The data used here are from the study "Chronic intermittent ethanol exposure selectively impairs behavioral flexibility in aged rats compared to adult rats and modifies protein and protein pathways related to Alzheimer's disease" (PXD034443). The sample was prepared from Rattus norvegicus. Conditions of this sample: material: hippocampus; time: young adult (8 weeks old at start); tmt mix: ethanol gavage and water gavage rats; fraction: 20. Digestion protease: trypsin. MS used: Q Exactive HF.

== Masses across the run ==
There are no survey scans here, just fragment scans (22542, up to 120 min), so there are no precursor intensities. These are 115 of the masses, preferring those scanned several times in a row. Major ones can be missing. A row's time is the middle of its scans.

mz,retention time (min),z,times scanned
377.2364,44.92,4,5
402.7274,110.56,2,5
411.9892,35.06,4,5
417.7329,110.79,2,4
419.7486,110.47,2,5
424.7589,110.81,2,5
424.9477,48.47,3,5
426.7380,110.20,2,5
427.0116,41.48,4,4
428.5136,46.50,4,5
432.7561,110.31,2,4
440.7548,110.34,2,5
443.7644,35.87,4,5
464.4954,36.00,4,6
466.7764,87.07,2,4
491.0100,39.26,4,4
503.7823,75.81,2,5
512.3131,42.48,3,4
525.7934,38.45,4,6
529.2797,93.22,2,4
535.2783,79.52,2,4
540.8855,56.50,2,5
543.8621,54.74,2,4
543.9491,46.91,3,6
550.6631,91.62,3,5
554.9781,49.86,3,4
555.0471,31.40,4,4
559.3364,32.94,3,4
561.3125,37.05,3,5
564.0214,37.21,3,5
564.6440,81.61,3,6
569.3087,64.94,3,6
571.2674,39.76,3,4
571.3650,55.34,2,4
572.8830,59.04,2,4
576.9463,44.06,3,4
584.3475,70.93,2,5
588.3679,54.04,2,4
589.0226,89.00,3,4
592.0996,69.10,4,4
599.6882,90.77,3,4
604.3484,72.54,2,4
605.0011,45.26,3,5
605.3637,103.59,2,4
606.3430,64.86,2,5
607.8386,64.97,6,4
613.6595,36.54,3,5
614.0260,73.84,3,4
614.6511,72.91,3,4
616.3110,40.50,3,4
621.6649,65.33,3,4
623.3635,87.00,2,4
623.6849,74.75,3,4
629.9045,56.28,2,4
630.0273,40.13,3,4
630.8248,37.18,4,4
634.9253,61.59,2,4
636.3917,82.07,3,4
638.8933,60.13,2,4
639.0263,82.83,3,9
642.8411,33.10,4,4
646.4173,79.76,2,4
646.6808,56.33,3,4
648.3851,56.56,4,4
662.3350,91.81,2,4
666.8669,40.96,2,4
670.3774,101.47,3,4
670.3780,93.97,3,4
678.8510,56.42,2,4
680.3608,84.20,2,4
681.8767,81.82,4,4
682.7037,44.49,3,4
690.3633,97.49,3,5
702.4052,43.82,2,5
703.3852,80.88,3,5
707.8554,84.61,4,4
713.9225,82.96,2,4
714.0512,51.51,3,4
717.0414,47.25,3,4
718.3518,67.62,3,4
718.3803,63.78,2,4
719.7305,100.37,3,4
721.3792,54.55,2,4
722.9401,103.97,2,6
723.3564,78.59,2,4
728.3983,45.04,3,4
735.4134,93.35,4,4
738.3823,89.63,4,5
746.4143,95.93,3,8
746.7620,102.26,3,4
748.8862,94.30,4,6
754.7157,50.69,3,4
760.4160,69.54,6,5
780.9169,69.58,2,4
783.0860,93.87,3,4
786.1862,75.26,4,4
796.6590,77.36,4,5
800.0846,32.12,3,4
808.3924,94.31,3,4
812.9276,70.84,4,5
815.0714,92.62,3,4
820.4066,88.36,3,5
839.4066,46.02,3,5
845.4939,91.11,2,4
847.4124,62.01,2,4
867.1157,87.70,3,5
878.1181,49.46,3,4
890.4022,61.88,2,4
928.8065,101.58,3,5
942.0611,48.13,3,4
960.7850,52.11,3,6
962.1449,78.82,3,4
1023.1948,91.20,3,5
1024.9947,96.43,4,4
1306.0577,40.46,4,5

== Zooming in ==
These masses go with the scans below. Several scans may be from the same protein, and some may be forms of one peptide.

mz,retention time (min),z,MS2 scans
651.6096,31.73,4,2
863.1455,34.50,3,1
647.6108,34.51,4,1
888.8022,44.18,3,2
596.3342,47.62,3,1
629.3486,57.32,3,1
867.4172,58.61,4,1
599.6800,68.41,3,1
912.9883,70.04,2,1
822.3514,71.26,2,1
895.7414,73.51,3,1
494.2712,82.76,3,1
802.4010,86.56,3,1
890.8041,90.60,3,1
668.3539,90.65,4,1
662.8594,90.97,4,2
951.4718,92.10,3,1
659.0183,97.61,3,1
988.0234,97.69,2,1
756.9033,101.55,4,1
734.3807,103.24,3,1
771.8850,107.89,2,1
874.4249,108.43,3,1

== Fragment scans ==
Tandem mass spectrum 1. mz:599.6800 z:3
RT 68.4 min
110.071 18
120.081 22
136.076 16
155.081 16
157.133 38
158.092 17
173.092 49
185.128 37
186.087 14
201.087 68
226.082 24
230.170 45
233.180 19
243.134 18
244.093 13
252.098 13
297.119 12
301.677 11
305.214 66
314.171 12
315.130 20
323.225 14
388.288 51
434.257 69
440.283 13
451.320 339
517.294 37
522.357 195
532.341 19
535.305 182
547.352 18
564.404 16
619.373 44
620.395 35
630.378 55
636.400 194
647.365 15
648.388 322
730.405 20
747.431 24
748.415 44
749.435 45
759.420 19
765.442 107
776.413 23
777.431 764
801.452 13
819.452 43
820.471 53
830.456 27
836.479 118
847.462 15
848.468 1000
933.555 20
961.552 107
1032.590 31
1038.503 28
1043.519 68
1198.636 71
What it could be:
- [+304.2071]-ETLEAIAENAK[+304.2071] | firm
From: CCA tRNA nucleotidyltransferase 1, mitochondrial (Trnt1, Q4VBH2)
Assigned peaks: 848.468 [b5]; 777.431 [b4]; 451.320 [y1]; 648.388 [b3]; 522.357 [y2]; 636.400 [y3]; 535.305 [b2]; 836.479 [y5]; 765.442 [y4]; 961.552 [b6]; 434.257 [b1]; 201.087 [int(EA)]; 305.214 [tag ion]; 630.378 [b3-H2O]; 820.471 [a5]; 173.092 [int(EA-CO)]; 749.435 [a4]; 619.373 [y3-NH3]; 748.415 [y4-NH3]; 819.452 [y5-NH3]; 157.133 [int(AI-CO)]; 185.128 [int(AI)]; 517.294 [b2-H2O]; 620.395 [a3]; 1032.590 [b7]; 830.456 [b5-H2O]; 747.431 [y4-H2O]; 226.082 [int(EN-H2O)]; 315.130 [int(AEN)]; 933.555 [a6]; 759.420 [b4-H2O]; 243.134 [int(LE)]; 158.092 [int(NA-CO)]; 186.087 [int(NA)]; 244.093 [int(EN)]; 314.171 [int(LEA)]; 297.119 [int(AEN-H2O)]

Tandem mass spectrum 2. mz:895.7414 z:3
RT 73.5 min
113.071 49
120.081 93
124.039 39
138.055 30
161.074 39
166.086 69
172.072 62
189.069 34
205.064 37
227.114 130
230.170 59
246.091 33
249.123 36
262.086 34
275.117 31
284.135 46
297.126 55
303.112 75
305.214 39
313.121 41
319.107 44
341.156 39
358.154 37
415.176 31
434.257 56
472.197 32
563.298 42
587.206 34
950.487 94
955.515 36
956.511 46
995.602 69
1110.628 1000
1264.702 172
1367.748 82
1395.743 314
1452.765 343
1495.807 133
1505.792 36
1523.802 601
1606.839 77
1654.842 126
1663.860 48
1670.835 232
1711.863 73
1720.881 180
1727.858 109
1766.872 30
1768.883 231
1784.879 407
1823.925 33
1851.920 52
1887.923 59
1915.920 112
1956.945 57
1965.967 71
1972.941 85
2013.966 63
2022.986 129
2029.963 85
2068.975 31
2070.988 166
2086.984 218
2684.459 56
What it could be:
- [+304.2071]-EEK[+304.2071]DPGMGAMGGM[+15.9949]GGGMGGGMF | tentative
- [+304.2071]-EEK[+304.2071]DPGMGAM[+15.9949]GGMGGGMGGGMF | tentative
- [+304.2071]-EEK[+304.2071]DPGMGAMGGMGGGM[+15.9949]GGGMF | speculative
The doubt is over which residue is modified.
From: 60 kDa heat shock protein, mitochondrial (Hspd1, P63039)
Assigned peaks for the first candidate: 1110.628 [b4]; 1523.802 [b9]; 1452.765 [b8]; 1395.743 [b7]; 1768.883 [b12]; 2086.984 [b16]; 1264.702 [b6]; 1495.807 [a9]; 2022.986 [b16-CH4SO]; 1654.842 [b10]; 1915.920 [b13]; 120.081 [imm F]; 2029.963 [b15]; 1972.941 [b14]; 1367.748 [a7]; 303.112 [int(GGGM)]; 1711.863 [b11]; 1965.967 [b15-CH4SO]; 995.602 [b3]; 166.086 [y1]; 172.072 [int(GGG)]; 1887.923 [a13]; 434.257 [b1]; 297.126 [y2]; 1851.920 [b13-CH4SO]; 319.107 [int(GGM[+15.9949]G)]; 563.298 [b2]; 161.074 [int(GM-CO)]; 305.214 [tag ion]; 205.064 [int(GM[+15.9949])]; 1505.792 [b9-H2O]; 262.086 [int(GGM[+15.9949])]; 189.069 [int(GM)]; 246.091 [int(GMG)]; 2068.975 [b16-H2O]

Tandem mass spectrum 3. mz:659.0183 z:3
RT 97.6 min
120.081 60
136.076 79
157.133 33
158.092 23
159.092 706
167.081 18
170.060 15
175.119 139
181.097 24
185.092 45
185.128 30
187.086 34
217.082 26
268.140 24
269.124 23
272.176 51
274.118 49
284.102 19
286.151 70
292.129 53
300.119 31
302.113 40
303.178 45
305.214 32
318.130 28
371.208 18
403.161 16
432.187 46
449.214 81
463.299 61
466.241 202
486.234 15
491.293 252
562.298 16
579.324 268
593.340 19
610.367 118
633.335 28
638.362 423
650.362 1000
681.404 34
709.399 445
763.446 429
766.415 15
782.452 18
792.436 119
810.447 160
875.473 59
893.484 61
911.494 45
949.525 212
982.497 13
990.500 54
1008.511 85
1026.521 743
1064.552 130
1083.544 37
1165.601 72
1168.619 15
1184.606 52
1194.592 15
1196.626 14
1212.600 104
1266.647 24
What it could be:
- [+304.2071]-WFATTDWIAIYQR | firm
From: cAMP-dependent protein kinase catalytic subunit beta (Prkacb, P68182) (or a close relative)
Assigned peaks: 650.362 [y5]; 1026.521 [b6]; 159.092 [imm W]; 709.399 [b3]; 763.446 [y6]; 638.362 [b2]; 579.324 [y4]; 491.293 [b1]; 949.525 [y7]; 466.241 [y3]; 810.447 [b4]; 175.119 [y1]; 1064.552 [y8]; 792.436 [b4-H2O]; 610.367 [a2]; 1212.600 [b7]; 1008.511 [b6-H2O]; 449.214 [y3-NH3]; 136.076 [imm Y]; 1165.601 [y9]; 286.151 [y2-NH3]; 463.299 [a1]; 893.484 [b5-H2O]; 120.081 [imm F]; 292.129 [int(YQ)]; 1184.606 [a7]; 274.118 [int(DW-CO)]; 911.494 [b5]; 303.178 [y2]; 302.113 [int(DW)]; 681.404 [a3]; 157.133 [int(IA-CO)]; 305.214 [tag ion]; 300.119 [int(TTD-H2O)]; 185.128 [int(IA)]; 633.335 [y5-NH3]; 318.130 [int(TTD)]; 217.082 [int(TD)]; 1266.647 [y10]; 158.092 [y1-NH3]; 782.452 [a4]; 371.208 [int(WIA)]; 403.161 [int(TDW)]; 562.298 [y4-NH3]; 486.234 [int(DWIA)]; 1194.592 [b7-H2O]

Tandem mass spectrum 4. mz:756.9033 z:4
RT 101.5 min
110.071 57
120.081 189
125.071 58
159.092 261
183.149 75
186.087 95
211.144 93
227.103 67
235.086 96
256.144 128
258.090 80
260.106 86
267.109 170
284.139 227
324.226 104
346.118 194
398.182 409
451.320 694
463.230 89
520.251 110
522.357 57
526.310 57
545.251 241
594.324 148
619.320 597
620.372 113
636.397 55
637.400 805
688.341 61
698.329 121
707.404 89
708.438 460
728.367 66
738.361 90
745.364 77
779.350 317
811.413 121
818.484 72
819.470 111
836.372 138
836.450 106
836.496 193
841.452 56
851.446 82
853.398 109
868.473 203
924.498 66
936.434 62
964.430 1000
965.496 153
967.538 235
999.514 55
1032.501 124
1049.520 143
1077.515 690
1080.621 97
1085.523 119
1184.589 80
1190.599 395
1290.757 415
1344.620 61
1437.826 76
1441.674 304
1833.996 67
What it could be:
- HEPVGVC[+57.0215]GQIIPWNFPLLMQAWK[+304.2071] | firm
From: Aldehyde dehydrogenase, mitochondrial (Aldh2, P11884)
Assigned peaks: 964.430 [b9]; 637.400 [y2]; 451.320 [y1]; 1077.515 [b10]; 619.320 [b6]; 708.438 [y3]; 1290.757 [y8]; 398.182 [int(PWN)]; 1190.599 [b11]; 779.350 [b7]; 159.092 [imm W]; 545.251 [int(PWNF)]; 967.538 [y5]; 284.139 [int(PW)]; 346.118 [int(C[+57.0215]GQ)]; 836.496 [y4]; 120.081 [imm F]; 267.109 [b2]; 1049.520 [a10]; 836.372 [b8]; 256.144 [int(PW-CO)]; 620.372 [y2-NH3]; 819.470 [y4-NH3]; 520.251 [b5]; 324.226 [int(IIP)]; 1080.621 [y6]; 186.087 [int(GQ)]; 211.144 [int(IP)]; 463.230 [b4]; 260.106 [int(VC[+57.0215])]; 1437.826 [y9]; 183.149 [int(IP-CO)]; 818.484 [y4-H2O]; 227.103 [int(EP)]; 728.367 [b13-H2O++]; 936.434 [a9]; 110.071 [imm H]

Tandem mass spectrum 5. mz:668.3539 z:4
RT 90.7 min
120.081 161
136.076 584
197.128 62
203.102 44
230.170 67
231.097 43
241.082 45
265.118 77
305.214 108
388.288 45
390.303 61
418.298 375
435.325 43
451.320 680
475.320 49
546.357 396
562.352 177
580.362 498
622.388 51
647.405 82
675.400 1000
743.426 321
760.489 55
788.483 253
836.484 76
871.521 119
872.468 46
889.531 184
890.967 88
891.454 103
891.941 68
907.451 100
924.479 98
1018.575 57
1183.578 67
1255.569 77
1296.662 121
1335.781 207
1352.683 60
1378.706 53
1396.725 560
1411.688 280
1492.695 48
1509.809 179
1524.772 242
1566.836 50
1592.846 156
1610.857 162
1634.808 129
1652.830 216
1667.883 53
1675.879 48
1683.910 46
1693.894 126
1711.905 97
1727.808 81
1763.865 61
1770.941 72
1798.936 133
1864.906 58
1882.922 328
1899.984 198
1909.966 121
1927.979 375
What it could be:
- [+304.2071]-IQEITEQLDITTSEYEK[+304.2071] with a sodium ion in place of a proton (+21.982 Da) (unlocalised) | good
From: 60 kDa heat shock protein, mitochondrial (Hspd1, P63039)
Assigned peaks: 675.400 [b3]; 451.320 [y1]; 136.076 [imm Y]; 1396.725 [b9]; 580.362 [y2]; 546.357 [b2]; 418.298 [b1]; 1927.979 [b14]; 1882.922 [y13]; 743.426 [y3]; 1411.688 [y9]; 788.483 [b4]; 1524.772 [y10]; 1652.830 [y11]; 1899.984 [a14]; 889.531 [b5]; 1509.809 [b10]; 562.352 [y2-H2O]; 1610.857 [b11]; 1592.846 [b11-H2O]; 1798.936 [b13]; 1634.808 [y11-H2O]; 1693.894 [b12-H2O]; 1909.966 [b14-H2O]; 871.521 [b5-H2O]; 305.214 [tag ion]; 1711.905 [b12]; 647.405 [a3]; 1770.941 [a13]; 390.303 [a1]; 1763.865 [y12-H2O]; 1864.906 [y13-H2O]; 1018.575 [b6]; 760.489 [a4]; 1378.706 [b9-H2O]; 872.468 [y4]; 1683.910 [a12]; 203.102 [int(TT)]; 231.097 [int(TE)]

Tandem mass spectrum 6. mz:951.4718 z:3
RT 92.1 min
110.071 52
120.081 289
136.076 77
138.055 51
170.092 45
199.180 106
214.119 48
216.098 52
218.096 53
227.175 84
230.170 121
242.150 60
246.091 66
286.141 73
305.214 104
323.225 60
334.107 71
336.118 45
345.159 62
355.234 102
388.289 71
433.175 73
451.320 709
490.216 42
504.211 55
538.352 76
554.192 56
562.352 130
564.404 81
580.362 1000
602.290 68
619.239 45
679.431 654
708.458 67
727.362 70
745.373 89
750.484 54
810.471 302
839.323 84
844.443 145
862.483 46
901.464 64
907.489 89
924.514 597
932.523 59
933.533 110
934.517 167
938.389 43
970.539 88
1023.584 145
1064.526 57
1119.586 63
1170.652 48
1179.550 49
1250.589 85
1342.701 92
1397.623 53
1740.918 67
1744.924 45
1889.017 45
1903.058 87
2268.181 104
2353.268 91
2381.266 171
What it could be:
- ILQSSSEVGYDAM[+15.9949]LGDFVNMVEK[+304.2071] | firm
From: 60 kDa heat shock protein, mitochondrial (Hspd1, P63039)
Assigned peaks: 580.362 [y2]; 451.320 [y1]; 679.431 [y3]; 924.514 [y5]; 810.471 [y4]; 120.081 [imm F]; 844.443 [b8]; 1023.584 [y6]; 562.352 [y2-H2O]; 199.180 [a2]; 305.214 [tag ion]; 355.234 [b3]; 1342.701 [y9]; 745.373 [b7]; 907.489 [y5-NH3]; 1250.589 [b12]; 227.175 [b2]; 136.076 [imm Y]; 286.141 [int(EVG)]; 433.175 [int(M[+15.9949]LGD)]; 334.107 [int(DAM[+15.9949])]; 727.362 [b7-H2O]; 246.091 [int(NM)]; 901.464 [b9]; 345.159 [int(VNM)]; 242.150 [int(LQ)]; 1064.526 [b10]; 218.096 [int(NM-CO)]; 1397.623 [b13]; 216.098 [int(QS)]; 1179.550 [b11]; 1170.652 [y7]; 214.119 [int(VN)]; 336.118 [int(GYD)]

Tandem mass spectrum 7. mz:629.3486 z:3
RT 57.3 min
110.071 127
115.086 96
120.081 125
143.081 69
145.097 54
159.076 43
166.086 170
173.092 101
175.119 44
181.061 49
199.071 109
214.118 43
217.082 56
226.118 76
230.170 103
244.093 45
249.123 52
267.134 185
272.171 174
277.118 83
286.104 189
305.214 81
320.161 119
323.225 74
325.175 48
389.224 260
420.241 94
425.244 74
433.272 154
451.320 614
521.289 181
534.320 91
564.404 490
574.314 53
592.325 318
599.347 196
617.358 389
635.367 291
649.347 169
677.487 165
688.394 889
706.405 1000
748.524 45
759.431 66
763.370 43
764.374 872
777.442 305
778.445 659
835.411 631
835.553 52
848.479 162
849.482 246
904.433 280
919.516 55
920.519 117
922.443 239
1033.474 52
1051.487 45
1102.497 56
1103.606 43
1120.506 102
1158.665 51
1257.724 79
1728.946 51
What it could be:
- [+304.2071]-DTAGDASESALLK[+304.2071] | firm
From: Sodium/potassium-transporting ATPase subunit alpha-2 (Atp1a2, P06686)
Assigned peaks: 764.374 [b5]; 835.411 [b6]; 451.320 [y1]; 564.404 [y2]; 592.325 [b3]; 904.433 [b7-H2O]; 922.443 [b7]; 521.289 [b2]; 649.347 [b4]; 677.487 [y3]; 1120.506 [b9-H2O]; 420.241 [b1]; 305.214 [tag ion]; 574.314 [b3-H2O]; 1033.474 [b8-H2O]; 835.553 [y5]; 1051.487 [b8]; 244.093 [int(AGD)]; 748.524 [y4]

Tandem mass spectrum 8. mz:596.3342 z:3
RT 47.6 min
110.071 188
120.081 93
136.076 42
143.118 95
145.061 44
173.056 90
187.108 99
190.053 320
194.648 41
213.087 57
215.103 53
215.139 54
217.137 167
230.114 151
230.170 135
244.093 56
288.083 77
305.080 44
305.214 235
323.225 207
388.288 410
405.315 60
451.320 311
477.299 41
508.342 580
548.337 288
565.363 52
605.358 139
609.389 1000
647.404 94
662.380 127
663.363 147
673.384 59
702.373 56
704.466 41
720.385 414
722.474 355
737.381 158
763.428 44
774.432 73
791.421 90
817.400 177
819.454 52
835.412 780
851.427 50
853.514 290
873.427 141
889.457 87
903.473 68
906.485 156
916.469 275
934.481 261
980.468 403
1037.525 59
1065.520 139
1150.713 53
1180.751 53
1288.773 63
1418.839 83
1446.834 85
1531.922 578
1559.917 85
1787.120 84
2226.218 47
What it could be:
- DGDK[+304.2071]DVMITGK[+304.2071] | firm
From: Plexin-B2 (Plxnb2, A6K7K6)
Assigned peaks: 609.389 [y3]; 835.412 [b5]; 508.342 [y2]; 720.385 [b4]; 722.474 [y4]; 451.320 [y1]; 853.514 [y5]; 548.337 [int(DK[+304.2071])]; 916.469 [b6-H2O]; 934.481 [b6]; 305.214 [tag ion]; 817.400 [b5-H2O]; 906.485 [a6]; 663.363 [int(DK[+304.2071]D)]; 1065.520 [b7]; 605.358 [int(GDK[+304.2071])]; 187.108 [int(DV-CO)]; 647.404 [int(K[+304.2071]DV)]; 173.056 [b2]; 288.083 [b3]; 1037.525 [a7]; 702.373 [b4-H2O]; 215.139 [int(IT)]; 215.103 [int(DV)]; 145.061 [a2]; 704.466 [y4-H2O]

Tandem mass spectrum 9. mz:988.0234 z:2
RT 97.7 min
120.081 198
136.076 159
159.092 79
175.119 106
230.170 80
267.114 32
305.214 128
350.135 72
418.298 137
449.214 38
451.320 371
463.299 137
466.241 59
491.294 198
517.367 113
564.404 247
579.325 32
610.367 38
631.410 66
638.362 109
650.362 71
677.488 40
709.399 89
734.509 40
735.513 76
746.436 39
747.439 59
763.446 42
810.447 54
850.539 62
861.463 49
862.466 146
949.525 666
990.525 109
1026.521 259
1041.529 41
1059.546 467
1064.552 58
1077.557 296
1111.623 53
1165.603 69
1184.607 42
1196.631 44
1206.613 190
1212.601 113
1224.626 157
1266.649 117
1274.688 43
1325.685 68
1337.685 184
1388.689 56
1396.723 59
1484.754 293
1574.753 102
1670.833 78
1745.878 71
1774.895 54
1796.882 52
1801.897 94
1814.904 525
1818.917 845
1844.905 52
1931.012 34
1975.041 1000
The same neutral mass as scan 3, at another charge and at about the same time. The peaks in common include scan 3's y3, y4, y5, y6, y7, y8, y9 and y10.
What it could be:
- [+304.2071]-WFATTDWIAIYQR | firm
From: cAMP-dependent protein kinase catalytic subunit beta (Prkacb, P68182) (or a close relative)
Assigned peaks: 1975.041 [prec]; 949.525 [y7]; 1484.754 [y12]; 1026.521 [b6]; 491.294 [b1]; 120.081 [imm F]; 1337.685 [y11]; 136.076 [imm Y]; 463.299 [a1]; 305.214 [tag ion]; 1266.649 [y10]; 1212.601 [b7]; 638.362 [b2]; 175.119 [y1]; 709.399 [b3]; 159.092 [imm W]; 650.362 [y5]; 1165.603 [y9]; 1325.685 [b8]; 466.241 [y3]; 1396.723 [b9]; 1064.552 [y8]; 810.447 [b4]; 763.446 [y6]; 1184.607 [a7]; 610.367 [a2]; 449.214 [y3-NH3]; 579.325 [y4]

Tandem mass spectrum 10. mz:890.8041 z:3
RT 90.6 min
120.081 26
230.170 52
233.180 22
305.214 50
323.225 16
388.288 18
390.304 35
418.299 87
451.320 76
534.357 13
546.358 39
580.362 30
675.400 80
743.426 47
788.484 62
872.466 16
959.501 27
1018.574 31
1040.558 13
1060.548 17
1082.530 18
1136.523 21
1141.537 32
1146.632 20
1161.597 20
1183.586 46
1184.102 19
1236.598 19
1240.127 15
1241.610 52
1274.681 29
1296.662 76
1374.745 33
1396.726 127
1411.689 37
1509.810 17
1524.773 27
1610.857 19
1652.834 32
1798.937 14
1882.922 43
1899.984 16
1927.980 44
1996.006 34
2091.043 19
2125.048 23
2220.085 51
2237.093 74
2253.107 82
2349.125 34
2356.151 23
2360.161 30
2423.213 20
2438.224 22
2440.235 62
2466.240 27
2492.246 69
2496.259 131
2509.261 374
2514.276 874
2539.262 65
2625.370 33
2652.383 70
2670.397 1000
The same neutral mass as scan 5, in a different charge state and at about the same time. The peaks in common include scan 5's y1, y2, y3, y4, y9, y10, y11 and y13.
What it could be:
- [+304.2071]-IQEITEQLDITTSEYEK[+304.2071] with a sodium ion in place of a proton (+21.982 Da); the site is not settled | good
From: 60 kDa heat shock protein, mitochondrial (Hspd1, P63039)
Assigned peaks: 2670.397 [prec]; 1396.726 [b9]; 418.299 [b1]; 2253.107 [y16]; 675.400 [b3]; 451.320 [y1]; 788.484 [b4]; 2220.085 [b16]; 305.214 [tag ion]; 743.426 [y3]; 1927.980 [b14]; 1882.922 [y13]; 546.358 [b2]; 1411.689 [y9]; 390.304 [a1]; 1996.006 [y14]; 1652.834 [y11]; 1018.574 [b6]; 580.362 [y2]; 1274.681 [y8]; 1524.773 [y10]; 959.501 [y5]; 2125.048 [y15]; 1146.632 [b7]; 1161.597 [y7]; 1610.857 [b11]; 2091.043 [b15]; 1509.810 [b10]; 1060.548 [y6]; 1899.984 [a14]; 872.466 [y4]; 1798.937 [b13]

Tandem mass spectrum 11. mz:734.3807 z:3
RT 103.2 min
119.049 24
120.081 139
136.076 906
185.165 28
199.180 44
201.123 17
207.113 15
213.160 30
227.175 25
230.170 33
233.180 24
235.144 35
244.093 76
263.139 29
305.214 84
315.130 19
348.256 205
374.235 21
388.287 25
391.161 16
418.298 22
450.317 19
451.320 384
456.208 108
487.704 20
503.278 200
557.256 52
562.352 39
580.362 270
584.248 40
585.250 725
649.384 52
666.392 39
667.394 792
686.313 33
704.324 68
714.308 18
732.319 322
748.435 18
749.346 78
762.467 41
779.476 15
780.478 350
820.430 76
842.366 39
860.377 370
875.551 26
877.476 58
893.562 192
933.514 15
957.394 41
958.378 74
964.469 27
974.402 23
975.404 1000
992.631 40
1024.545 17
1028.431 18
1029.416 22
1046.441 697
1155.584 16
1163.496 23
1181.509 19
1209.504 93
What it could be:
- [+304.2071]-C[+47.9847]EFQDAYVLLSEK[+304.2071] | good
From: 60 kDa heat shock protein, mitochondrial (Hspd1, P63039)
Assigned peaks: 975.404 [b5]; 136.076 [imm Y]; 667.394 [y3]; 585.250 [b2]; 1046.441 [b6]; 451.320 [y1]; 860.377 [b4]; 780.478 [y4]; 732.319 [b3]; 580.362 [y2]; 893.562 [y5]; 120.081 [imm F]; 456.208 [b1]; 1209.504 [b7]; 305.214 [tag ion]; 244.093 [int(QD)]; 958.378 [b5-NH3]; 704.324 [a3]; 649.384 [y3-H2O]; 557.256 [a2]; 199.180 [int(LL-CO)]; 957.394 [b5-H2O]; 762.467 [y4-H2O]; 992.631 [y6]; 562.352 [y2-H2O]; 842.366 [b4-H2O]; 235.144 [int(YV-CO)]; 213.160 [int(VL)]; 263.139 [int(YV)]; 185.165 [int(VL-CO)]; 875.551 [y5-H2O]; 227.175 [int(LL)]; 1029.416 [b6-NH3]; 1181.509 [a7]; 315.130 [int(QDA)]; 714.308 [b3-H2O]; 1028.431 [b6-H2O]; 201.123 [int(LS)]; 391.161 [int(FQD)]

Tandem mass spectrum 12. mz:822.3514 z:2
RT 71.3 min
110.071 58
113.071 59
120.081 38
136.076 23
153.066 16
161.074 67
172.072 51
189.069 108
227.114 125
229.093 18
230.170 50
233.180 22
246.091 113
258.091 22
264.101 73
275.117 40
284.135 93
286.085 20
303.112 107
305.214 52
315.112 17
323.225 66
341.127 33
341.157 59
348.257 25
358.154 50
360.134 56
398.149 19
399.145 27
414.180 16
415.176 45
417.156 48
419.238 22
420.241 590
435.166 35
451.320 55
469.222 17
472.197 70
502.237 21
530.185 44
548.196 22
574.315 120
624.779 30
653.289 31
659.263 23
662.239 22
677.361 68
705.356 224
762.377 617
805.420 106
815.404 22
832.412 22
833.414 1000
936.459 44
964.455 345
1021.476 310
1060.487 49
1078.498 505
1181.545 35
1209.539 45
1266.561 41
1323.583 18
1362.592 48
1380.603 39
What it could be:
- [+304.2071]-DPGMGAMGGMGGGMGG | firm
From: 60 kDa heat shock protein, mitochondrial (Hspd1, P63039)
Assigned peaks: 833.414 [b6]; 762.377 [b5]; 420.241 [b1]; 1078.498 [b9]; 964.455 [b7]; 1021.476 [b8]; 705.356 [b4]; 574.315 [b3]; 246.091 [y3-H2O]; 189.069 [int(GM)]; 303.112 [y4-H2O]; 805.420 [a6]; 264.101 [y3]; 677.361 [a4]; 161.074 [int(GM-CO)]; 305.214 [tag ion]; 172.072 [int(GGG)]; 1060.487 [b9-H2O]; 1362.592 [b13-H2O]; 1209.539 [b10]; 936.459 [a7]; 1266.561 [b11]; 1380.603 [b13]; 1181.545 [a10]; 435.166 [y6]; 815.404 [b6-H2O]; 1323.583 [b12]; 414.180 [int(PGMGA)]

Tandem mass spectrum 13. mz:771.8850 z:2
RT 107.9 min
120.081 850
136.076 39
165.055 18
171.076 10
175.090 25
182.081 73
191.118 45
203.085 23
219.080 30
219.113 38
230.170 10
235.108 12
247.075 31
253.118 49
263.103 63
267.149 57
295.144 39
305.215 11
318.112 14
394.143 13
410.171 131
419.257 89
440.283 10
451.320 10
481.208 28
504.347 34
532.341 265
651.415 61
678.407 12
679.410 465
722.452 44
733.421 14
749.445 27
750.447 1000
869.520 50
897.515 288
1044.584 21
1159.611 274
What it could be:
- [+304.2071]-NLFAFFDMAY | firm
From: Aspartate aminotransferase, mitochondrial (Got2, P00507)
Assigned peaks: 750.447 [b4]; 120.081 [imm F]; 679.410 [b3]; 897.515 [b5]; 1159.611 [b7]; 532.341 [b2]; 410.171 [int(FFD)]; 419.257 [b1]; 182.081 [y1]; 263.103 [int(FD)]; 651.415 [a3]; 267.149 [int(FF-CO)]; 869.520 [a5]; 253.118 [y2]; 191.118 [int(FA-CO)]; 722.452 [a4]; 136.076 [imm Y]; 295.144 [int(FF)]; 219.113 [int(FA)]; 504.347 [a2]; 247.075 [int(DM)]; 219.080 [int(DM-CO)]; 481.208 [int(AFFD)]; 175.090 [int(MA-CO)]; 203.085 [int(MA)]; 1044.584 [b6]; 318.112 [int(DMA)]; 733.421 [b4-NH3]; 394.143 [int(FDM)]; 235.108 [y2-H2O]; 305.215 [tag ion]

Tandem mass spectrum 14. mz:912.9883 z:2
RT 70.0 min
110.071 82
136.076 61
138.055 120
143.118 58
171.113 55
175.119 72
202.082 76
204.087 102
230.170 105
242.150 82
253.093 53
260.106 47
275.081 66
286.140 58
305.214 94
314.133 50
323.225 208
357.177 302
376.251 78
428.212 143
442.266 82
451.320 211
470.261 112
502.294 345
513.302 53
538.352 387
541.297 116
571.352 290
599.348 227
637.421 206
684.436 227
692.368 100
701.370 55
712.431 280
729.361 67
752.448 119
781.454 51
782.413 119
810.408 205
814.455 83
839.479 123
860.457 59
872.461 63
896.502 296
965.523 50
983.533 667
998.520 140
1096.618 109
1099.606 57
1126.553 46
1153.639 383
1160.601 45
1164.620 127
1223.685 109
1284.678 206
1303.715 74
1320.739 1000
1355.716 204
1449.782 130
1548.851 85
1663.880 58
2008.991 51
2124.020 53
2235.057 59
What it could be:
- ADIGIAMGISGSDVSK[+304.2071] | firm
From: Sodium/potassium-transporting ATPase subunit alpha-2 (Atp1a2, P06686)
Assigned peaks: 983.533 [y7]; 538.352 [y2]; 1153.639 [y9]; 357.177 [b4]; 896.502 [y6]; 451.320 [y1]; 1284.678 [y10]; 637.421 [y3]; 1355.716 [y11]; 839.479 [y5]; 752.448 [y4]; 541.297 [b6]; 470.261 [b5]; 1096.618 [y8]; 305.214 [tag ion]; 442.266 [a5]; 242.150 [int(GIA)]; 729.361 [b8]; 286.140 [int(DIG)]; 701.370 [a8]; 513.302 [a6]; 965.523 [y7-H2O]; 260.106 [int(AMG)]

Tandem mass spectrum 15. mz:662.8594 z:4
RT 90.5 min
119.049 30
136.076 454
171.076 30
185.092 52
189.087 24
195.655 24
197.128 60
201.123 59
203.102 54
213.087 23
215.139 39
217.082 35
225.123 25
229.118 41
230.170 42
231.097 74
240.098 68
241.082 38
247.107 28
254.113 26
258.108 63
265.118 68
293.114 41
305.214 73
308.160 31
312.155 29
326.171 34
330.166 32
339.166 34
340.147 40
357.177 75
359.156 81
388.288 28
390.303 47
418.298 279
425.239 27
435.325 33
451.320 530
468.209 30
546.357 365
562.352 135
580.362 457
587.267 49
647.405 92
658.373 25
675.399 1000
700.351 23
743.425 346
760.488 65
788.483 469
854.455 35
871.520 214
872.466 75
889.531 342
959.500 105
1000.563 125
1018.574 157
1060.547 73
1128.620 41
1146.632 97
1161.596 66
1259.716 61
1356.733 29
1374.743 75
Compared with scan 5, this peptide measures about 21.98 Da lighter. The peaks in common include that scan's b3, b4, b5, b6, y1, y2, y3 and y4. Moved by the same mass: scan 5's b9 to 1374.743.
What it could be:
- [+304.2071]-IQEITEQLDITTSEYEK[+304.2071] | firm
From: 60 kDa heat shock protein, mitochondrial (Hspd1, P63039)
Assigned peaks: 675.399 [b3]; 451.320 [y1]; 788.483 [b4]; 580.362 [y2]; 136.076 [imm Y]; 546.357 [b2]; 743.425 [y3]; 889.531 [b5]; 418.298 [b1]; 871.520 [b5-H2O]; 1018.574 [b6]; 562.352 [y2-H2O]; 1000.563 [b6-H2O]; 959.500 [y5]; 1146.632 [b7]; 647.405 [a3]; 359.156 [int(TEQ)]; 872.466 [y4]; 1374.743 [b9]; 357.177 [int(QLD)]; 231.097 [int(TE)]; 305.214 [tag ion]; 1060.547 [y6]; 265.118 [int(EY-CO)]; 240.098 [int(QE-H2O)]; 1161.596 [y7]; 760.488 [a4]; 258.108 [int(QE)]; 1259.716 [b8]; 197.128 [int(IT-H2O)]; 201.123 [int(LD-CO)]; 203.102 [int(TT)]; 185.092 [int(TT-H2O)]; 390.303 [a1]; 293.114 [int(EY)]; 1128.620 [b7-H2O]; 229.118 [int(LD)]; 215.139 [int(IT)]; 217.082 [int(SE)]; 854.455 [y4-H2O]; 330.166 [int(DIT)]; 171.076 [int(TS-H2O)]; 1356.733 [b9-H2O]; 312.155 [int(DIT-H2O)]; 658.373 [b3-NH3]; 189.087 [int(TS)]; 213.087 [int(TE-H2O)]

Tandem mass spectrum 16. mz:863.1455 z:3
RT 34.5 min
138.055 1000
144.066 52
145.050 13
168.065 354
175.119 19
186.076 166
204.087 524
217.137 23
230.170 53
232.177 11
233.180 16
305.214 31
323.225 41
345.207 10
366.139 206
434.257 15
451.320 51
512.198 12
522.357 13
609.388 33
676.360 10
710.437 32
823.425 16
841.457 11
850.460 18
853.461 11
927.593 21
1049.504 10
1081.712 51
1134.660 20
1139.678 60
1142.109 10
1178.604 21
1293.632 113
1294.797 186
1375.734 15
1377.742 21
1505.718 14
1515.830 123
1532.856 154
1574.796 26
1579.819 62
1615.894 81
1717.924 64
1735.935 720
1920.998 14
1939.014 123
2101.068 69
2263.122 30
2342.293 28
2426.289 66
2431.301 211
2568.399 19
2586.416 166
What it could be:
- MLGGEEEK[+304.2071]DPDAQK[+304.2071]K[+304.2071] | fair
From: Complexin-2 (Cplx2, P84087), if the peptide is right
Assigned peaks: 1294.797 [y6]; 1293.632 [b9]; 451.320 [y1]; 305.214 [tag ion]; 217.137 [a2]; 1178.604 [b8]; 1505.718 [b11]

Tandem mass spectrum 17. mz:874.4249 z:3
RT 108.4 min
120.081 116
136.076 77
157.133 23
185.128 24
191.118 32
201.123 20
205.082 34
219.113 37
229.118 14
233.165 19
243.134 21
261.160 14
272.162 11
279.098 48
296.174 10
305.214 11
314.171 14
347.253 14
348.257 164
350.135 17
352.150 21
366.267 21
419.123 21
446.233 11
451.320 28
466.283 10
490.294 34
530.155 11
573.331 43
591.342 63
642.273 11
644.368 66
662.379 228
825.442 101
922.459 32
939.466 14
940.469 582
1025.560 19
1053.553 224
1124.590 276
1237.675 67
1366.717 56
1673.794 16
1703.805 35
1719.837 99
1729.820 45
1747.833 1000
What it could be:
- [+304.2071]-GQTAYDIALEMGDDLTSALFAD | firm
From: Double zinc ribbon and ankyrin repeat-containing protein 1 (Dzank1, D4A039)
Assigned peaks: 940.469 [b6]; 1124.590 [b8]; 662.379 [b4]; 1053.553 [b7]; 120.081 [imm F]; 825.442 [b5]; 136.076 [imm Y]; 1237.675 [b9]; 644.368 [b4-H2O]; 591.342 [b3]; 1366.717 [b10]; 279.098 [int(YD)]; 573.331 [b3-H2O]; 219.113 [int(FA)]; 205.082 [y2]; 490.294 [b2]; 922.459 [b6-H2O]; 191.118 [int(FA-CO)]; 185.128 [int(IA)]; 157.133 [int(IA-CO)]; 419.123 [int(MGDD)]; 352.150 [y3]; 243.134 [int(LE)]; 201.123 [int(DI-CO)]; 1025.560 [a7]; 233.165 [int(LF-CO)]; 350.135 [int(AYD)]; 314.171 [int(ALE)]; 229.118 [int(DI)]; 261.160 [int(LF)]; 272.162 [int(SAL)]; 305.214 [tag ion]

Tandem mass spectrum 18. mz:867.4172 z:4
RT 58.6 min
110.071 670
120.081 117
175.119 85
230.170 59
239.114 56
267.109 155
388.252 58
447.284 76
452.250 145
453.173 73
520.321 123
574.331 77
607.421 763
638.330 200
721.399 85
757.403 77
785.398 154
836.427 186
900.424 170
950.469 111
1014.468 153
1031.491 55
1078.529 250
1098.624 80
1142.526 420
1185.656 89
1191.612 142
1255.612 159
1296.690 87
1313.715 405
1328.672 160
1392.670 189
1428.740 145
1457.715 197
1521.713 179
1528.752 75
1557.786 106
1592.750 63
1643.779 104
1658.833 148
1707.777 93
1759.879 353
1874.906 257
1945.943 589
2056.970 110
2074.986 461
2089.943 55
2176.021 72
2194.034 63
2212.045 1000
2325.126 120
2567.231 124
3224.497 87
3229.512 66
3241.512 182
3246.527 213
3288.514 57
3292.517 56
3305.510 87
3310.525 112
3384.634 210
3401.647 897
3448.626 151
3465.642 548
What it could be:
- [+304.2071]-M[+15.9949]WFDNQIHEADTTEDQSGATFDK[+304.2071]R | firm
From: Sodium/potassium-transporting ATPase subunit alpha-2 (Atp1a2, P06686)
Assigned peaks: 2212.045 [y17]; 607.421 [y2]; 110.071 [imm H]; 1945.943 [y15]; 2074.986 [y16]; 1142.526 [b6]; 1313.715 [y9]; 1759.879 [y13]; 1874.906 [y14]; 1078.529 [b6-CH4SO]; 638.330 [b2]; 1457.715 [b9-CH4SO]; 1392.670 [b8]; 836.427 [b4-CH4SO]; 1521.713 [b9]; 900.424 [b4]; 1328.672 [b8-CH4SO]; 1255.612 [b7]; 267.109 [int(HE)]; 785.398 [b3]; 1014.468 [b5]; 1658.833 [y12]; 452.250 [b1]; 1428.740 [y10]; 1191.612 [b7-CH4SO]; 2567.231 [y20]; 2325.126 [y18]; 120.081 [imm F]; 950.469 [b5-CH4SO]; 2056.970 [y16-H2O]; 1557.786 [y11]; 1643.779 [b11-CH4SO]; 1707.777 [b11]; 1185.656 [y8]; 1296.690 [y9-NH3]; 721.399 [b3-CH4SO]; 175.119 [y1]; 1098.624 [y7]; 757.403 [a3]; 574.331 [b2-CH4SO]; 1528.752 [b10-CH4SO]; 453.173 [int(HEAD)]; 1592.750 [b10]; 2194.034 [y17-H2O]; 239.114 [int(HE-CO)]; 3292.517 [b23]; 2089.943 [b15-CH4SO]

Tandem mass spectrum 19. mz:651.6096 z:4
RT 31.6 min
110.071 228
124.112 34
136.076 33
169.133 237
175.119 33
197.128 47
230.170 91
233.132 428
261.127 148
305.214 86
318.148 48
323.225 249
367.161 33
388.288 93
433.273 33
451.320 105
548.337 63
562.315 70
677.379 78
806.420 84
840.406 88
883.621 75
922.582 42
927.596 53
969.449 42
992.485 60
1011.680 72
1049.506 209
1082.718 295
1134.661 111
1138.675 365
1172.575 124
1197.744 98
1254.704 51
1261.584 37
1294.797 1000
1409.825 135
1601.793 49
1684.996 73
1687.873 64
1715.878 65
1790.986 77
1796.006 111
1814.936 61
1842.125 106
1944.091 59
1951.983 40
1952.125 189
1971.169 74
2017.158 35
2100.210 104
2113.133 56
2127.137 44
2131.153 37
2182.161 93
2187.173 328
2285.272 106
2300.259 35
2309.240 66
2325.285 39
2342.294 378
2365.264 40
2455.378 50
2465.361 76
What it could be:
- M[+15.9949]LGGEEEK[+304.2071]DPDAQK[+304.2071]K[+304.2071] | firm
From: Complexin-2 (Cplx2, P84087)
Assigned peaks: 1294.797 [y6]; 233.132 [a2]; 1082.718 [y4]; 261.127 [b2]; 1409.825 [y7]; 1842.125 [y8]; 451.320 [y1]; 2100.210 [y10]; 1197.744 [y5]; 305.214 [tag ion]; 806.420 [int(EEK[+304.2071]D)]; 677.379 [int(EK[+304.2071]D)]; 883.621 [y2]; 1971.169 [y9]; 1011.680 [y3]; 318.148 [b3]; 197.128 [b2-CH4SO]; 2325.285 [y13-H2O]

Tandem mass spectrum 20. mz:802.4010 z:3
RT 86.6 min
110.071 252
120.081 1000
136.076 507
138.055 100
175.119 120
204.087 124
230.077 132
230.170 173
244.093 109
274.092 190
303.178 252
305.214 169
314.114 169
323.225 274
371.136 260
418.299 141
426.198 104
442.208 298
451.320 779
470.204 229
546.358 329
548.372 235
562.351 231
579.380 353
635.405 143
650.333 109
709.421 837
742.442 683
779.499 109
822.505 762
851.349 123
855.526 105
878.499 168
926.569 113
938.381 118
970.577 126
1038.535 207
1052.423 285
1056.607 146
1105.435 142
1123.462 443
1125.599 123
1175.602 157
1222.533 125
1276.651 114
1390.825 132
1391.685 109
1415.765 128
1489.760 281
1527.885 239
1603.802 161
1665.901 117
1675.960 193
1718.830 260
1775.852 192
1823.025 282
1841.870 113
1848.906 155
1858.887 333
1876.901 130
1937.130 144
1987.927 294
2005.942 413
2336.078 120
What it could be:
- [+304.2071]-LQYLFSQVANSGSQC[+57.0215]DQR | good
From: Dystrophin-related protein 2 (Drp2, Q9EPA0)
Assigned peaks: 120.081 [imm F]; 709.421 [b3]; 822.505 [b4]; 136.076 [imm Y]; 546.358 [b2]; 303.178 [y2]; 305.214 [tag ion]; 1056.607 [b6]; 1105.435 [y10-NH3]; 418.299 [b1]; 175.119 [y1]

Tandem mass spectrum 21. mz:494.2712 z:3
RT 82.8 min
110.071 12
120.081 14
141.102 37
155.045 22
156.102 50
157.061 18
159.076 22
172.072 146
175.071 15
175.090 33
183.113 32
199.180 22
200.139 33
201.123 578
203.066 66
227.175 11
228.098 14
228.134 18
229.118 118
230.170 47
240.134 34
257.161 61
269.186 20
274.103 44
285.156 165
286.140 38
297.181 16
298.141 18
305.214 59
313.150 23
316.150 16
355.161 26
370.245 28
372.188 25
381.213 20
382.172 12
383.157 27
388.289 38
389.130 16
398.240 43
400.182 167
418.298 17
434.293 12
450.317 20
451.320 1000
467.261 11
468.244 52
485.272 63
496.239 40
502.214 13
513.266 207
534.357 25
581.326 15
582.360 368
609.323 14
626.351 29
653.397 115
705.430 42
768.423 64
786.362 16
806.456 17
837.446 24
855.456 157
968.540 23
What it could be:
- DIGNIISDAMK[+304.2071] | firm
From: 60 kDa heat shock protein, mitochondrial (Hspd1, P63039)
Assigned peaks: 451.320 [y1]; 201.123 [a2]; 582.360 [y2]; 513.266 [b5]; 400.182 [b4]; 285.156 [int(IGN)]; 855.456 [y5]; 172.072 [int(GN)]; 229.118 [b2]; 653.397 [y3]; 203.066 [int(SD)]; 768.423 [y4]; 485.272 [a5]; 305.214 [tag ion]; 274.103 [int(SDA)]; 398.240 [int(IGNI)]; 496.239 [b5-NH3]; 286.140 [b3]; 200.139 [int(NI-CO)]; 626.351 [b6]; 383.157 [b4-NH3]; 372.188 [a4]; 837.446 [y5-H2O]; 968.540 [y6]; 199.180 [int(II-CO)]; 298.141 [int(ISD-H2O)]; 228.134 [int(NI)]; 316.150 [int(ISD)]; 175.071 [int(SD-CO)]; 609.323 [b6-NH3]; 434.293 [y1-NH3]; 382.172 [b4-H2O]; 227.175 [int(II)]

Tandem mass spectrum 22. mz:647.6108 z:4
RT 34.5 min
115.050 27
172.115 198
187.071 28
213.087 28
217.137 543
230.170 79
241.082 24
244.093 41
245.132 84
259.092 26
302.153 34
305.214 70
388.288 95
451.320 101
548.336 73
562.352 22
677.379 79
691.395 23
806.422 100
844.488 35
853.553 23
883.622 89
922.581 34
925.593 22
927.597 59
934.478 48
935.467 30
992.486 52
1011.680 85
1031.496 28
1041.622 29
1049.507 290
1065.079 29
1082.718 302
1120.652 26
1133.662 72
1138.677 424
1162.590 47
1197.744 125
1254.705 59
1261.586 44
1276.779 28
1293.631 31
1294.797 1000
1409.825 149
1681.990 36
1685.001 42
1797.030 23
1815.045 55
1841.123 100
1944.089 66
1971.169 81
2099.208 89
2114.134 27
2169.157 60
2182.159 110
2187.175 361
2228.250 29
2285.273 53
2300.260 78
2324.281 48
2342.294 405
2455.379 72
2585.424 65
Relative to scan 19, the neutral mass is about 16.00 Da lighter. Recurring here: scan 19's y1, y2, y3, y4, y5, y6, y7 and y9. Moved by the same mass: scan 19's b2 to 245.132, b3 to 302.153.
What it could be:
- MLGGEEEK[+304.2071]DPDAQK[+304.2071]K[+304.2071] | firm
From: Complexin-2 (Cplx2, P84087)
Assigned peaks: 1294.797 [y6]; 217.137 [a2]; 1082.718 [y4]; 1409.825 [y7]; 1197.744 [y5]; 451.320 [y1]; 806.422 [int(EEK[+304.2071]D)]; 883.622 [y2]; 1011.680 [y3]; 245.132 [b2]; 1971.169 [y9]; 677.379 [int(EK[+304.2071]D)]; 548.336 [int(K[+304.2071]D)]; 305.214 [tag ion]; 244.093 [int(GGE)]; 844.488 [int(PDAQK[+304.2071])]; 302.153 [b3]; 1293.631 [b9]; 187.071 [int(GE)]; 213.087 [int(DP)]; 1276.779 [y6-H2O]; 115.050 [int(GG)]; 259.092 [int(EE)]; 241.082 [int(EE-H2O)]; 691.395 [int(EEK[+304.2071])]; 562.352 [int(EK[+304.2071])]

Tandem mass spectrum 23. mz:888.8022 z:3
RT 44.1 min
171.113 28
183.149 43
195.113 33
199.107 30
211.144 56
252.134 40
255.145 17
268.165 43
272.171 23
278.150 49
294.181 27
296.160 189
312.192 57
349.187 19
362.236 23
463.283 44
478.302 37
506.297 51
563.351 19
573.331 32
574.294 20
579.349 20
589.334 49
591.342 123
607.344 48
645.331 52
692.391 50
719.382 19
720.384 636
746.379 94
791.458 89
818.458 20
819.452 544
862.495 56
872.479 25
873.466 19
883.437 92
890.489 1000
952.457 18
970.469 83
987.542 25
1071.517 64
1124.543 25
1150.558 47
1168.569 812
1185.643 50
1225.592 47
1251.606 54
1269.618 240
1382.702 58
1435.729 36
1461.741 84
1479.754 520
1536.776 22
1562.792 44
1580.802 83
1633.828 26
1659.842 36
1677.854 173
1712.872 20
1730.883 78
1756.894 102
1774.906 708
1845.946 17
What it could be:
- [+304.2071]-GTQEVAPPTPLTPTSHTANTSPR | firm
From: Casein kinase I isoform delta (Csnk1d, Q06486)
Assigned peaks: 890.489 [b6]; 1168.569 [y11]; 1774.906 [y17]; 720.384 [b4]; 819.452 [b5]; 1479.754 [y14]; 1269.618 [y12]; 296.160 [int(PPT)]; 1677.854 [y16]; 591.342 [b3]; 1756.894 [y17-H2O]; 746.379 [y7]; 883.437 [y8]; 791.458 [a5]; 1461.741 [y14-H2O]; 1580.802 [y15]; 970.469 [y9]; 1071.517 [y10]; 1382.702 [y13]; 312.192 [int(TPL)]; 862.495 [a6]; 211.144 [int(PL)]; 1251.606 [y12-H2O]; 645.331 [y6]; 506.297 [int(PPTPL)]; 692.391 [a4]; 1185.643 [b9]; 278.150 [int(PPT-H2O)]; 607.344 [int(PPTPLT)]; 1150.558 [y11-H2O]; 463.283 [b2]; 1562.792 [y15-H2O]; 268.165 [int(VAP)]; 183.149 [int(PL-CO)]; 1659.842 [y16-H2O]; 195.113 [int(PP)]; 573.331 [b3-H2O]; 199.107 [int(PT)]; 171.113 [int(VA)]; 294.181 [int(TPL-H2O)]; 987.542 [b7]; 872.479 [b6-H2O]; 362.236 [b1]; 272.171 [y2]; 574.294 [y5]; 873.466 [b6-NH3]; 563.351 [a3]; 952.457 [y9-H2O]; 255.145 [y2-NH3]; 1845.946 [y18]

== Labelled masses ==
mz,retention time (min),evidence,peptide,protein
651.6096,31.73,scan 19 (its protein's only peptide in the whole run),M[+15.9949]LGGEEEK[+304.2071]DPDAQK[+304.2071]K[+304.2071],Cplx2 (rests on one peptide)
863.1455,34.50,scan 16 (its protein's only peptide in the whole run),MLGGEEEK[+304.2071]DPDAQK[+304.2071]K[+304.2071] (uncertain),"Cplx2, if the peptide is right (rests on one peptide)"
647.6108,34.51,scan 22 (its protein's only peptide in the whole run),MLGGEEEK[+304.2071]DPDAQK[+304.2071]K[+304.2071],Cplx2 (rests on one peptide)
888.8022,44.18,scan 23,[+304.2071]-GTQEVAPPTPLTPTSHTANTSPR,Csnk1d
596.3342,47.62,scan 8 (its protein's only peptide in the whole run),DGDK[+304.2071]DVMITGK[+304.2071],Plxnb2 (rests on one peptide)
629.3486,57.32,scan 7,[+304.2071]-DTAGDASESALLK[+304.2071],Atp1a2
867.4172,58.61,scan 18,[+304.2071]-M[+15.9949]WFDNQIHEADTTEDQSGATFDK[+304.2071]R,Atp1a2
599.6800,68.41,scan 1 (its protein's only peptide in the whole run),[+304.2071]-ETLEAIAENAK[+304.2071],Trnt1 (rests on one peptide)
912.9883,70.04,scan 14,ADIGIAMGISGSDVSK[+304.2071],Atp1a2
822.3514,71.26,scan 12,[+304.2071]-DPGMGAMGGMGGGMGG,Hspd1
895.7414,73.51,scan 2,[+304.2071]-EEK[+304.2071]DPGMGAMGGM[+15.9949]GGGMGGGMF (site uncertain),Hspd1
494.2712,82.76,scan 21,DIGNIISDAMK[+304.2071],Hspd1
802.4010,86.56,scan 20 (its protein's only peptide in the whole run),[+304.2071]-LQYLFSQVANSGSQC[+57.0215]DQR,Drp2 (rests on one peptide)
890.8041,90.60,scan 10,[+304.2071]-IQEITEQLDITTSEYEK[+304.2071] with a sodium ion in place of a proton (+21.982 Da) (unlocalised),Hspd1
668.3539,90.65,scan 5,[+304.2071]-IQEITEQLDITTSEYEK[+304.2071] with a sodium ion in place of a proton (+21.982 Da); the site is not settled,Hspd1
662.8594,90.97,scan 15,[+304.2071]-IQEITEQLDITTSEYEK[+304.2071],Hspd1
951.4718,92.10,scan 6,ILQSSSEVGYDAM[+15.9949]LGDFVNMVEK[+304.2071],Hspd1
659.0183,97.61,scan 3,[+304.2071]-WFATTDWIAIYQR,Prkacb (or a close relative)
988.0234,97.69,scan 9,[+304.2071]-WFATTDWIAIYQR,Prkacb (or a close relative)
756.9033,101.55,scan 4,HEPVGVC[+57.0215]GQIIPWNFPLLMQAWK[+304.2071],Aldh2
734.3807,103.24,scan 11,[+304.2071]-C[+47.9847]EFQDAYVLLSEK[+304.2071],Hspd1
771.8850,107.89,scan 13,[+304.2071]-NLFAFFDMAY,Got2
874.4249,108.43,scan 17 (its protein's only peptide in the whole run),[+304.2071]-GQTAYDIALEMGDDLTSALFAD,Dzank1 (rests on one peptide)

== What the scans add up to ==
- Scans 2, 5, 6, 10, 11, 12, 15 and 21: 6 peptides of 60 kDa heat shock protein, mitochondrial (Hspd1, P63039). These scans cover residues 181-191, 237-249, 371-387, 494-516 and 552-573 of its 573 residues.
- Scans 7, 14 and 18: 3 peptides of Sodium/potassium-transporting ATPase subunit alpha-2 (Atp1a2, P06686). These scans cover residues 389-412, 444-456 and 725-740 of its 1020 residues.